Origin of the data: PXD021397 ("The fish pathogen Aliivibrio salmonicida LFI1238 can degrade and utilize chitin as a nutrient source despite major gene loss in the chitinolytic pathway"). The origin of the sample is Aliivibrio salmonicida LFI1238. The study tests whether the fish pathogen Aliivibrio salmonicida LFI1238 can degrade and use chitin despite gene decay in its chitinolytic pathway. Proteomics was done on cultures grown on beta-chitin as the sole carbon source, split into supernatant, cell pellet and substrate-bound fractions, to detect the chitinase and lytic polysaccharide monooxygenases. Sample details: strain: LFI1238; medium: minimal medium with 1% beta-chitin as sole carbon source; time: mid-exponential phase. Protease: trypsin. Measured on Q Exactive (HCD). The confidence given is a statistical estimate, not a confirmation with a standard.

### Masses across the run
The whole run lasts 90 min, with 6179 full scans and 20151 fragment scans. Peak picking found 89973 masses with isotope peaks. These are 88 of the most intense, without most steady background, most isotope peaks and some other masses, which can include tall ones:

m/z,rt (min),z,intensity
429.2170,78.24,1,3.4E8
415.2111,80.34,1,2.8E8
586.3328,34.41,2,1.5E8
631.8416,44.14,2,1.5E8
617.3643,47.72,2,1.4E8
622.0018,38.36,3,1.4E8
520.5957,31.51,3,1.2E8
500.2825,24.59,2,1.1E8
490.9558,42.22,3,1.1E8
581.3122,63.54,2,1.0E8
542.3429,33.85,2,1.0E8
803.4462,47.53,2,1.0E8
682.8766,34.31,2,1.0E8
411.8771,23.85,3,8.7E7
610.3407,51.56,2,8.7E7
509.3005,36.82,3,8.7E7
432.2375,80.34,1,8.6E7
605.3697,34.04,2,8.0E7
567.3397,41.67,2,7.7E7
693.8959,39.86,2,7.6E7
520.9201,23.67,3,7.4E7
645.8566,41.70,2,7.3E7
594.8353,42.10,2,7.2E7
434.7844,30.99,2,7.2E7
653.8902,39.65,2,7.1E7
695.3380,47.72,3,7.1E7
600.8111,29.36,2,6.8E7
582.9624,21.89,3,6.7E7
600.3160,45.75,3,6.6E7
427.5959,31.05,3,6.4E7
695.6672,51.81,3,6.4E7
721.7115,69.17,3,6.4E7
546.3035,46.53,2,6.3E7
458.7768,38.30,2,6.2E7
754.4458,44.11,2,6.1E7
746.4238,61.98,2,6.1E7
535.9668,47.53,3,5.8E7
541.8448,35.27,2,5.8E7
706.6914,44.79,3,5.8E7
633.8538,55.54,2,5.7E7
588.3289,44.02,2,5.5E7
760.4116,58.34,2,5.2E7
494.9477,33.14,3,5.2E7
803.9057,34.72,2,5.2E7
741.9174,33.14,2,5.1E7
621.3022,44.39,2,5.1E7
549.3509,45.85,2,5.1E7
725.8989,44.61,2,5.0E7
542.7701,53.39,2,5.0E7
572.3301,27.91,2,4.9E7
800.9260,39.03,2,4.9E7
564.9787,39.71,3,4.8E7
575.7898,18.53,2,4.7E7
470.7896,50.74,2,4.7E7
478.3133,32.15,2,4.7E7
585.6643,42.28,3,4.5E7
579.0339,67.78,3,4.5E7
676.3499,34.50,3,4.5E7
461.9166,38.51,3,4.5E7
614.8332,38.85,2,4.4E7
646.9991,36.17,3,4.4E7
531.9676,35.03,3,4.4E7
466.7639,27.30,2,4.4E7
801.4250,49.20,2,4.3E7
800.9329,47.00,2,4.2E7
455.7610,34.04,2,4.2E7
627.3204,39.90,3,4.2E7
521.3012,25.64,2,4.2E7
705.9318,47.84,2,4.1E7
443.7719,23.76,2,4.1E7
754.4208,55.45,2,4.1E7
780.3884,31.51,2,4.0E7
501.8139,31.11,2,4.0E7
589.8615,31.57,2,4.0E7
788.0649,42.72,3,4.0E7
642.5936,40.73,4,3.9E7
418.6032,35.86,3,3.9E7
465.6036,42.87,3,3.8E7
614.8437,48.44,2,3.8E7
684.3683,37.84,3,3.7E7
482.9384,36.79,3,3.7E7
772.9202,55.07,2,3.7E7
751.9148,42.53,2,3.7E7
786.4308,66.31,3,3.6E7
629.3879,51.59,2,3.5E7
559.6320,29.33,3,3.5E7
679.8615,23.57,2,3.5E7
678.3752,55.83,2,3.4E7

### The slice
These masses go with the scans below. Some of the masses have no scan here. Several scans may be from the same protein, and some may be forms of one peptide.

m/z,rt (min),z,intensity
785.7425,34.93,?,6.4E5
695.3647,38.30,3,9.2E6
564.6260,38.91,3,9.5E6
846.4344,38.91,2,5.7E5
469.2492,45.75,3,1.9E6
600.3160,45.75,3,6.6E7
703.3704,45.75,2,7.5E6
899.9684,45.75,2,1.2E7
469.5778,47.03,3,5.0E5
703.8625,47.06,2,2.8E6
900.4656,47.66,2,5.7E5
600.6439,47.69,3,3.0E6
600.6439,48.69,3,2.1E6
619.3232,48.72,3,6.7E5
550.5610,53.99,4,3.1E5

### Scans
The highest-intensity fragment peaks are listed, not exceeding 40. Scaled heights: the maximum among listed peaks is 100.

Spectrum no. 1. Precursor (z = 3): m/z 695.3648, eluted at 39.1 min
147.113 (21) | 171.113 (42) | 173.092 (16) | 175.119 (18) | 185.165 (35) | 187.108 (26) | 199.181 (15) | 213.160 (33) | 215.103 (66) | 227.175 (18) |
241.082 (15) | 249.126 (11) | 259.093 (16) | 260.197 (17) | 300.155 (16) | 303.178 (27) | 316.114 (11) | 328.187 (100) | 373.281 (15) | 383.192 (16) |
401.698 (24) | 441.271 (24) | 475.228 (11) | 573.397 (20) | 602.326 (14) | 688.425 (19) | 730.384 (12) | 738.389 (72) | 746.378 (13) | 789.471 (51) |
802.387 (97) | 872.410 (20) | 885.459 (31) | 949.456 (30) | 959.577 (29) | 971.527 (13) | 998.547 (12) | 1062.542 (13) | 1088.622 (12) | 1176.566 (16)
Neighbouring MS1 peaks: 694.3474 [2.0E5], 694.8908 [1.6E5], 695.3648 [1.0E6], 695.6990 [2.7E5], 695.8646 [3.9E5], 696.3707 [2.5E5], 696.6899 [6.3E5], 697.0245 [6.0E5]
Rank 1: ERLTDEQIQGALQALDQR (prob. 0.90)
Source protein: Peptidyl-prolyl cis-trans isomerase (fkpA, B6EPR0)
Marked peaks: {"y_2": 303.178, "b_7": 872.410, "y_1": 175.119, "y_5": 602.326, "y_9": 971.527, "y_6": 730.384}

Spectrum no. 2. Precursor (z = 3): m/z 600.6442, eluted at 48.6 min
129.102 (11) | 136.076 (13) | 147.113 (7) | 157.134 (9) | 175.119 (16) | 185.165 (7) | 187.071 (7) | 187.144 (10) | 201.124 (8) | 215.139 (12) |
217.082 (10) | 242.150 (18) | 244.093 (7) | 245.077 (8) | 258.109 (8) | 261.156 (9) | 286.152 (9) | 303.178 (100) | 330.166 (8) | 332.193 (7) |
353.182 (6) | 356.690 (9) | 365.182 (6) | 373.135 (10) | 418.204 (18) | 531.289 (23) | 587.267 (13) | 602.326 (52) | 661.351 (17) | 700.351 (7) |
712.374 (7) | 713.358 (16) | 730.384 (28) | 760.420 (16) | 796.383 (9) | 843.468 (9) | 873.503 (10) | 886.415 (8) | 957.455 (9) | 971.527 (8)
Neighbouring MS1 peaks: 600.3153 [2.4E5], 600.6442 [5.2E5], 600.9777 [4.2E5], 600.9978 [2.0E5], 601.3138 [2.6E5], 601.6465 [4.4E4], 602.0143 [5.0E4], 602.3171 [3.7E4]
Against scan 1, this peptide measures about 284.16 Da lighter. The peaks in common include that scan's y_1, y_2, y_5, y_6 and y_9.
Rank 1: LTDEQIQ[+0.9840]GALQALDQR (prob. 0.98)
Source protein: Peptidyl-prolyl cis-trans isomerase (fkpA, B6EPR0)
Marked peaks: {"y_2": 303.178, "y_5": 602.326, "y_6": 730.384, "y_4": 531.289, "y_3": 418.204, "internal QI": 242.150, "y_1": 175.119, "y_6-17": 713.358, "b_5": 587.267, "b_2": 215.139, "internal TD": 217.082, "a_2": 187.144, "internal DEQ": 373.135, "b_9": 957.455, "y_7": 843.468, "y_2-17": 286.152, "y_6-18^2": 356.690, "b_3": 330.166, "internal DE": 245.077, "y_9": 971.527, "b_8": 886.415, "internal EQ": 258.109, "internal Q[+0.9840]G": 187.071, "b_6": 700.351, "internal DQ": 244.093, "y_6-18": 712.374}

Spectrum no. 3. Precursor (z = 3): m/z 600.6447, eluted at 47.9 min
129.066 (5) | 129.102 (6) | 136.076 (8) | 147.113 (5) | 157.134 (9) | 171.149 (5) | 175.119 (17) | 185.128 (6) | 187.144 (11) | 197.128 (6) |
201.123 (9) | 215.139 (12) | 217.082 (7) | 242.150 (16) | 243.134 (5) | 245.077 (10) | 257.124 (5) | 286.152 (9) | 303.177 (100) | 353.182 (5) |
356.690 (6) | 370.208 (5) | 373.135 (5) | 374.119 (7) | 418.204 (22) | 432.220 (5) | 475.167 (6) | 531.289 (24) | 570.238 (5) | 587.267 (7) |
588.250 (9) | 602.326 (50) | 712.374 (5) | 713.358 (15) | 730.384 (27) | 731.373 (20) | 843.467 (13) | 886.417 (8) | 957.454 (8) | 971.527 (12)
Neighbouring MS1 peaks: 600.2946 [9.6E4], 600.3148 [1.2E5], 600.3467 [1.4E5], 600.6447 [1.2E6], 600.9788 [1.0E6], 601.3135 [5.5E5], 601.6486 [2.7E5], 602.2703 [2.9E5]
Same precursor as scan 2. A modification may sit on another residue here, which would move the fragments between the two sites. The peaks in common include that scan's y_1, y_2, y_3, y_4, y_5, y_6, y_7 and y_9.
Rank 1: LTDEQ[+0.9840]IQGALQALDQR (prob. 0.60) or LTDEQIQ[+0.9840]GALQALDQR (prob. 0.35)
Too few site-determining ions to place the modification firmly.
Source protein: Peptidyl-prolyl cis-trans isomerase (fkpA, B6EPR0)
Marked peaks, taking the likeliest candidate: {"y_2": 303.177, "y_5": 602.326, "y_6": 730.384, "y_4": 531.289, "y_3": 418.204, "y_1": 175.119, "internal IQ": 242.150, "y_6-17": 713.358, "y_7": 843.467, "b_2": 215.139, "y_9": 971.527, "a_2": 187.144, "internal DE": 245.077, "y_2-17": 286.152, "b_5": 588.250, "internal AL-28": 157.134, "b_8": 886.417, "b_9": 957.454, "internal TD": 217.082, "internal DEQ[+0.9840]": 374.119, "internal TDEQ[+0.9840]": 475.167, "b_2-18": 197.128, "y_6-18^2": 356.690, "internal AL": 185.128, "internal QGA": 257.124, "y_6-18": 712.374, "b_5-18": 570.238, "internal Q[+0.9840]I": 243.134, "internal IQGA": 370.208, "internal GA": 129.066}

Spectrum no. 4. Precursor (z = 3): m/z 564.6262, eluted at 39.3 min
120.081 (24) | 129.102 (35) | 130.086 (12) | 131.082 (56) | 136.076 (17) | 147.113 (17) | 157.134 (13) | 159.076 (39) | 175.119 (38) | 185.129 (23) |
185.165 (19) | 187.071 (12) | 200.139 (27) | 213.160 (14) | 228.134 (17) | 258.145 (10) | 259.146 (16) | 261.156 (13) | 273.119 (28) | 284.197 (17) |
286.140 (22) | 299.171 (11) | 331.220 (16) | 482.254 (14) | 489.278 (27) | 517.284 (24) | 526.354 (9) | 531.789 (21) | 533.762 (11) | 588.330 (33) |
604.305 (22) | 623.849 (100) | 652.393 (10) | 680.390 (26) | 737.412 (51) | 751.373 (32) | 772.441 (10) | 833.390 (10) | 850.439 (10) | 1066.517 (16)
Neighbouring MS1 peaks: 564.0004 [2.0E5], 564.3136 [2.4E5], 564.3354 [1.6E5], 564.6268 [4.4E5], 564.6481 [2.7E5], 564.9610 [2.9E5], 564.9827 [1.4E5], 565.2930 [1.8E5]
Rank 1: ADVLAGVTDVFN[+0.9840]GKER (prob. 0.99)
Source protein: Peptidyl-prolyl cis-trans isomerase (fkpA, B6EPR0)
Marked peaks: {"a_2": 159.076, "y_1": 175.119, "y_6": 751.373, "y_4": 489.278, "imm(F)": 120.081, "y_5": 604.305, "b_3": 286.140, "internal AGV": 228.134, "internal VLA": 284.197, "y_9": 1066.517, "b_2": 187.071, "y_9^2": 533.762, "y_7": 850.439, "a_3": 258.145}

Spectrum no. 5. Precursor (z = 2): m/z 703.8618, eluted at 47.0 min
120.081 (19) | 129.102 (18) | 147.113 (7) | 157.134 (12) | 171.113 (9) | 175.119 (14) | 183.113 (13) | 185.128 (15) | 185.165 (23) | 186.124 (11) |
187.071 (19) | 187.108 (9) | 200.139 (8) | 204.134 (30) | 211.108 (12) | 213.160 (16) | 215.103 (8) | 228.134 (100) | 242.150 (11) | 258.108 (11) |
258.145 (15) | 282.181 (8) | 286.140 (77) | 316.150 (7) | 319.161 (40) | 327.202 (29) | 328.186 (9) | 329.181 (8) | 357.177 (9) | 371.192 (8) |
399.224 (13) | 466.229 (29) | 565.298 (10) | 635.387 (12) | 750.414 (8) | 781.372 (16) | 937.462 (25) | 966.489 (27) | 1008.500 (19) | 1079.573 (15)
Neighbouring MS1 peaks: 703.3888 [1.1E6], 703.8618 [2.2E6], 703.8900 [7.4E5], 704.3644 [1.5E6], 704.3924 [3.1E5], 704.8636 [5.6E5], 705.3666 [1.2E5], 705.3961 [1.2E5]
Against scan 4, the neutral mass is about 285.15 Da lighter. Shared peaks include scan 4's b_2 and b_3. Shifted by that mass: scan 4's y_4 to 204.134 (y_2 here), y_5 to 319.161 (y_3 here), y_6 to 466.229 (y_4 here), y_7 to 565.298 (y_5 here), y_9 to 781.372 (y_7 here).
Rank 1: ADVLAGVTDVFN[+0.9840]GK (prob. 0.99)
Source protein: Peptidyl-prolyl cis-trans isomerase (fkpA, B6EPR0)
Marked peaks: {"internal AGV": 228.134, "b_3": 286.140, "y_3": 319.161, "y_2": 204.134, "y_4": 466.229, "y_9": 937.462, "internal VL-28": 185.165, "b_2": 187.071, "imm(F)": 120.081, "y_10": 1008.500, "y_1-18": 129.102, "internal VL": 213.160, "y_7": 781.372, "a_3": 258.145, "internal LA": 185.128, "b_4": 399.224, "internal LA-28": 157.134, "internal LAG": 242.150, "y_2-18": 186.124, "y_5": 565.298, "y_2-17": 187.108, "internal DVL": 328.186, "internal DV": 215.103, "internal AGVT": 329.181, "y_1": 147.113, "internal VTD": 316.150}

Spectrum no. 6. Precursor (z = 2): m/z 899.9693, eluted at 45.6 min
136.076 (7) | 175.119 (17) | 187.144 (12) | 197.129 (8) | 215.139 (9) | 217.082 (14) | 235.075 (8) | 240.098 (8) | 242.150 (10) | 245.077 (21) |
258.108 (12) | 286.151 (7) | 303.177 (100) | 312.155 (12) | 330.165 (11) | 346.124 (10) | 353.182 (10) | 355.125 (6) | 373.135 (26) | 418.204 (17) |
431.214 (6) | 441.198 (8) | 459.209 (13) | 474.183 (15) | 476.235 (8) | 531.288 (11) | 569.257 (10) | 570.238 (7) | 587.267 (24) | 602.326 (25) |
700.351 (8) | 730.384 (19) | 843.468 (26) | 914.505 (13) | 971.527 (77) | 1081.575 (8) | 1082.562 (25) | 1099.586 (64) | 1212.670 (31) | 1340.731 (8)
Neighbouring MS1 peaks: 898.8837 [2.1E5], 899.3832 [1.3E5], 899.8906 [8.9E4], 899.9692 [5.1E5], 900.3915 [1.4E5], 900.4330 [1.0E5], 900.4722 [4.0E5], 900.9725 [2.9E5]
Against scan 2, the neutral mass is about 0.99 Da lighter. Shared peaks include that scan's y_1, y_2, y_3, y_4, y_5, y_6, y_7 and y_9.
Rank 1: LTDEQIQGALQALDQR (prob. 0.99)
Source protein: Peptidyl-prolyl cis-trans isomerase (fkpA, B6EPR0)
Marked peaks: {"y_2": 303.177, "y_9": 971.527, "y_10": 1099.586, "y_11": 1212.670, "internal DEQ": 373.135, "y_7": 843.468, "y_10-17": 1082.562, "y_5": 602.326, "b_5": 587.267, "internal DE": 245.077, "y_6": 730.384, "y_3": 418.204, "y_1": 175.119, "internal TDEQ": 474.183, "internal TD": 217.082, "y_8": 914.505, "b_4": 459.209, "b_3-18": 312.155, "internal EQ": 258.108, "a_2": 187.144, "b_3": 330.165, "y_4": 531.288, "internal TDE": 346.124, "b_5-18": 569.257, "internal QI": 242.150, "b_2": 215.139, "y_10-18": 1081.575, "b_2-18": 197.129, "b_6": 700.351, "y_12": 1340.731, "internal EQ-18": 240.098, "b_4-18": 441.198, "y_2-17": 286.151, "b_5-17": 570.238, "internal DEQ-18": 355.125, "a_4": 431.214}

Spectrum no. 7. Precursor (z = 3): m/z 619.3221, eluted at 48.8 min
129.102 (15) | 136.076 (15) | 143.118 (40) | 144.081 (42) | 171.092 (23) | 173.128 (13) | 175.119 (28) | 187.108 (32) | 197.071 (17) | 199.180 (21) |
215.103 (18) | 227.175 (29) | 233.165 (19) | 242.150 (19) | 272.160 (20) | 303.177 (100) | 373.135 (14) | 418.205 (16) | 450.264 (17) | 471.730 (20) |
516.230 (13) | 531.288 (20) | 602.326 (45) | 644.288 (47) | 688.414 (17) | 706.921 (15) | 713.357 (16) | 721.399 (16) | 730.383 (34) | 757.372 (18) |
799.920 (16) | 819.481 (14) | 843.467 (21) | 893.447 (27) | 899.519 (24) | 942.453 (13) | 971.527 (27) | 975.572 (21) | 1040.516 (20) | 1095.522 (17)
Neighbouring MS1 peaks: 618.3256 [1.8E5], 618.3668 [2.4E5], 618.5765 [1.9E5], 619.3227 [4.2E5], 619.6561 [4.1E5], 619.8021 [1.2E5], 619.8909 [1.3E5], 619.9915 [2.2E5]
Relative to scan 6, this peptide measures about 57.02 Da heavier. The peaks in common include scan 6's y_1, y_2, y_3, y_4, y_5, y_6, y_7 and y_9. Shifted by that mass: scan 6's b_2 to 272.160, b_4 to 516.230, b_5 to 644.288, b_6 to 757.372.
Rank 1: [+57.0215]-LTDEQIQGALQALDQR (prob. 0.75) or something else (prob. 0.25)
Source protein: Peptidyl-prolyl cis-trans isomerase (fkpA, B6EPR0), if the peptide is right
Marked peaks: {"y_2": 303.177, "b_5": 644.288, "y_5": 602.326, "a_1": 143.118, "y_6": 730.383, "y_1": 175.119, "y_9": 971.527, "y_7": 843.467, "y_4": 531.288, "b_2": 272.160, "internal QI": 242.150, "b_6": 757.372, "y_3": 418.205, "y_6-17": 713.357, "internal DEQ": 373.135, "b_4": 516.230, "b_8": 942.453}

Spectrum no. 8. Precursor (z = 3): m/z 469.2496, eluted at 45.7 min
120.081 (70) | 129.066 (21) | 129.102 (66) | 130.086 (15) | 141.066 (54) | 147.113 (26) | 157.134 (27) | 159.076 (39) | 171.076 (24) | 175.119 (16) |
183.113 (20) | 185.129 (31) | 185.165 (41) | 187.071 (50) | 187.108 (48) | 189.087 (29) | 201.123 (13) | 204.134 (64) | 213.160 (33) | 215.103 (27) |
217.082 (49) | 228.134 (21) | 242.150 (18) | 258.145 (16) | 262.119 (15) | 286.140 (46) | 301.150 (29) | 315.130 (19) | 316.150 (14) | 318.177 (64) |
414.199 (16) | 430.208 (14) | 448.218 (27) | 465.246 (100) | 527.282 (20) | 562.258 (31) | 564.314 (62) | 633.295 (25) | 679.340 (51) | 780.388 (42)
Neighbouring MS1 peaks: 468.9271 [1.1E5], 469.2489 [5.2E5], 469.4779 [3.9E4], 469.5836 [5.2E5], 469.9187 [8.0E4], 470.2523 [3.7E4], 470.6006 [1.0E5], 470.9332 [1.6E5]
Against scan 5, the neutral mass is about 0.98 Da lighter. Recurring here: scan 5's b_2, b_3, y_1 and y_2. Shifted by that mass: that scan's y_3 to 318.177, y_4 to 465.246, y_5 to 564.314, y_7 to 780.388.
Rank 1: ADVLAGVTDVFNGK (prob. 0.99)
Source protein: Peptidyl-prolyl cis-trans isomerase (fkpA, B6EPR0)
Marked peaks: {"y_4": 465.246, "imm(F)": 120.081, "y_1-18": 129.102, "y_2": 204.134, "y_3": 318.177, "y_5": 564.314, "y_6": 679.340, "b_2": 187.071, "internal TD": 217.082, "y_2-17": 187.108, "b_3": 286.140, "y_7": 780.388, "internal VL-28": 185.165, "a_2": 159.076, "internal VL": 213.160, "internal LA": 185.129, "internal TD-28": 189.087, "y_3-17": 301.150, "internal DV": 215.103, "internal LA-28": 157.134, "y_4-17": 448.218, "y_1": 147.113, "internal AG": 129.066, "internal AGV": 228.134, "internal VT-18": 183.113, "b_6": 527.282, "internal LAG": 242.150, "a_3": 258.145, "internal FN": 262.119, "y_1-17": 130.086, "internal VTD": 316.150, "internal VT": 201.123}

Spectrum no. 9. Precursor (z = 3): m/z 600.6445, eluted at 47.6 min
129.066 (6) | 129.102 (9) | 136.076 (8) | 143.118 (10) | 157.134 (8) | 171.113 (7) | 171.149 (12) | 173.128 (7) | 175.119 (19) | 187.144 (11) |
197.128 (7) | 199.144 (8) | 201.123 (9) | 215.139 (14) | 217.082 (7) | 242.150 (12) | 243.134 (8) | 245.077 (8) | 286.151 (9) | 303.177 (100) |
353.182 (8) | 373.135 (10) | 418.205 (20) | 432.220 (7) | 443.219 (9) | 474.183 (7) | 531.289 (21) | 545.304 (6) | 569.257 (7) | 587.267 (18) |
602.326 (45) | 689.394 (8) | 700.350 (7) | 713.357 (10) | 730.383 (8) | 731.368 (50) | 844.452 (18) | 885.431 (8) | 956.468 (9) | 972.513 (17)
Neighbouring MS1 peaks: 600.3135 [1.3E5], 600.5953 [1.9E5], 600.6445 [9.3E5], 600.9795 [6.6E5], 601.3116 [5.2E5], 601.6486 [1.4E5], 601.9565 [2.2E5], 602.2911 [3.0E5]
The same precursor as scan 2. A modification may sit on another residue here, which would move the fragments between the two sites. The peaks in common include that scan's b_2, b_5, b_6, y_1, y_2, y_3, y_4 and y_5.
Rank 1: LTDEQIQGALQ[+0.9840]ALDQR (prob. 0.99)
Source protein: Peptidyl-prolyl cis-trans isomerase (fkpA, B6EPR0)
Marked peaks: {"y_2": 303.177, "y_6": 731.368, "y_5": 602.326, "y_4": 531.289, "y_3": 418.205, "y_1": 175.119, "y_7": 844.452, "b_5": 587.267, "y_9": 972.513, "b_2": 215.139, "internal QI": 242.150, "a_2": 187.144, "internal DEQ": 373.135, "y_6-18": 713.357, "y_2-17": 286.151, "b_9": 956.468, "internal LQ[+0.9840]": 243.134, "b_8": 885.431, "internal DE": 245.077, "b_6": 700.350, "b_2-18": 197.128, "internal TD": 217.082, "internal TDEQ": 474.183, "b_5-18": 569.257, "internal GA": 129.066}

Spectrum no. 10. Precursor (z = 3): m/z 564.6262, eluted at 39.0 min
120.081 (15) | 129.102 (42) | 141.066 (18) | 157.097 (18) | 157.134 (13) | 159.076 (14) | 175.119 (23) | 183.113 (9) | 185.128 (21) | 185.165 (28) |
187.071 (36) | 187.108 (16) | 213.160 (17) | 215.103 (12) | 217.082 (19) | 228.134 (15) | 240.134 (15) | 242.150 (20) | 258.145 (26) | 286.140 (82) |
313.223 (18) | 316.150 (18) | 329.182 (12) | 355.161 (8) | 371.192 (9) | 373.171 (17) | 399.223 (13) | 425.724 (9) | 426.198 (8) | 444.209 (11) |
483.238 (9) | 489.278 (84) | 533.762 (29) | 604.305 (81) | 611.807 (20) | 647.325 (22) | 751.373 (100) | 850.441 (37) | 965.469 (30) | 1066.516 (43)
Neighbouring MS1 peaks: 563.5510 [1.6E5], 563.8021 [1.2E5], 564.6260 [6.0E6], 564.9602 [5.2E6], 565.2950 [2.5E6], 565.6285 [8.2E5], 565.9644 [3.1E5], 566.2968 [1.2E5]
The same precursor as scan 4 and at about the same time. Shared peaks include that scan's b_3, y_1, y_4, y_5, y_6, y_7, y_9 and y_9^2.
Rank 1: ADVLAGVTDVFN[+0.9840]GKER (prob. 0.99)
Source protein: Peptidyl-prolyl cis-trans isomerase (fkpA, B6EPR0)
Marked peaks: {"y_6": 751.373, "y_4": 489.278, "b_3": 286.140, "y_5": 604.305, "y_9": 1066.516, "internal GV-28": 129.102, "y_7": 850.441, "b_2": 187.071, "y_8": 965.469, "y_9^2": 533.762, "internal VL-28": 185.165, "a_3": 258.145, "y_1": 175.119, "y_12^2": 647.325, "internal LA": 185.128, "y_11^2": 611.807, "internal LAG": 242.150, "internal TD": 217.082, "internal VTD": 316.150, "internal GV": 157.097, "internal GVTD": 373.171, "internal VL": 213.160, "internal DV-28": 187.108, "internal AGV": 228.134, "imm(F)": 120.081, "a_2": 159.076, "b_4": 399.223, "internal LA-28": 157.134, "internal AGVT": 329.182, "internal DV": 215.103, "y_8^2": 483.238, "y_7^2": 425.724}

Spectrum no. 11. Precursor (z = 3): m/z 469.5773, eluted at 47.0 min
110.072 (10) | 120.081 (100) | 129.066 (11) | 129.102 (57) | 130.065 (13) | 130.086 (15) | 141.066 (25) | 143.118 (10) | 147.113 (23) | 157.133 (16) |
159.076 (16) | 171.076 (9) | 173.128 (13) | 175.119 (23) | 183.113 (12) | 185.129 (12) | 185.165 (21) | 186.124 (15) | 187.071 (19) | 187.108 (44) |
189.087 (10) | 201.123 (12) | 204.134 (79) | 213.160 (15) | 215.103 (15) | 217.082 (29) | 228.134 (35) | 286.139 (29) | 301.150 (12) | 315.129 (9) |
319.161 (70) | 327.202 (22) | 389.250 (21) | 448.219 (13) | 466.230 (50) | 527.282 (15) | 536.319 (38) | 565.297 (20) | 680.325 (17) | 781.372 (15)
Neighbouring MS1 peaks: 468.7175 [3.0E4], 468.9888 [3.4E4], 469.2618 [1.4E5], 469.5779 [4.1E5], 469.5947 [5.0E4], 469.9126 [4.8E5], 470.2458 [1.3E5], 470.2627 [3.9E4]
The same neutral mass as scan 5, at another charge and at about the same time. Shared peaks include that scan's b_2, b_3, y_1, y_2, y_3, y_4, y_5 and y_7.
Rank 1: ADVLAGVTDVFN[+0.9840]GK (prob. 0.99)
Source protein: Peptidyl-prolyl cis-trans isomerase (fkpA, B6EPR0)
Marked peaks: {"imm(F)": 120.081, "y_2": 204.134, "y_3": 319.161, "y_1-18": 129.102, "y_4": 466.230, "y_2-17": 187.108, "internal AGV": 228.134, "internal TD": 217.082, "b_3": 286.139, "y_1": 147.113, "internal VL-28": 185.165, "y_5": 565.297, "b_2": 187.071, "y_6": 680.325, "a_2": 159.076, "internal LA-28": 157.133, "y_2-18": 186.124, "internal VL": 213.160, "b_6": 527.282, "y_1-17": 130.086, "y_7": 781.372, "internal DV": 215.103, "internal VT-28": 173.128, "y_4-18": 448.219, "internal LA": 185.129, "internal VT-18": 183.113, "y_3-18": 301.150, "internal VT": 201.123, "internal AG": 129.066, "internal TD-28": 189.087}

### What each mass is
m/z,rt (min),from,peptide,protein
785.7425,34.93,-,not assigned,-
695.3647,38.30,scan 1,ERLTDEQIQGALQALDQR,fkpA
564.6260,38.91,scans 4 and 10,ADVLAGVTDVFN[+0.9840]GKER,fkpA
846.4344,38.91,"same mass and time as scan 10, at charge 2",ADVLAGVTDVFN[+0.9840]GKER,fkpA
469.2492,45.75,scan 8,ADVLAGVTDVFNGK,fkpA
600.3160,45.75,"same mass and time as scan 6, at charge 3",LTDEQIQGALQALDQR,fkpA
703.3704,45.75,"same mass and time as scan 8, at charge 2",ADVLAGVTDVFNGK,fkpA
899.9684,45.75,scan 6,LTDEQIQGALQALDQR,fkpA
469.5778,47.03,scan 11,ADVLAGVTDVFN[+0.9840]GK,fkpA
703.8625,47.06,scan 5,ADVLAGVTDVFN[+0.9840]GK,fkpA
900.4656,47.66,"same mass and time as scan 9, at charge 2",LTDEQIQGALQ[+0.9840]ALDQR,fkpA
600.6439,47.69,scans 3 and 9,LTDEQIQGALQ[+0.9840]ALDQR,fkpA
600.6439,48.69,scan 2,LTDEQIQ[+0.9840]GALQALDQR,fkpA
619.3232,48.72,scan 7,[+57.0215]-LTDEQIQGALQALDQR (uncertain),"fkpA, if the peptide is right"
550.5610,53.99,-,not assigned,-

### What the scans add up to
- Scans 1, 2, 3, 4, 5, 6, 8, 9, 10 and 11: 4 peptides of Peptidyl-prolyl cis-trans isomerase (fkpA, B6EPR0). These scans cover residues 85-116 of its 264 residues. Scan 7 may belong here too.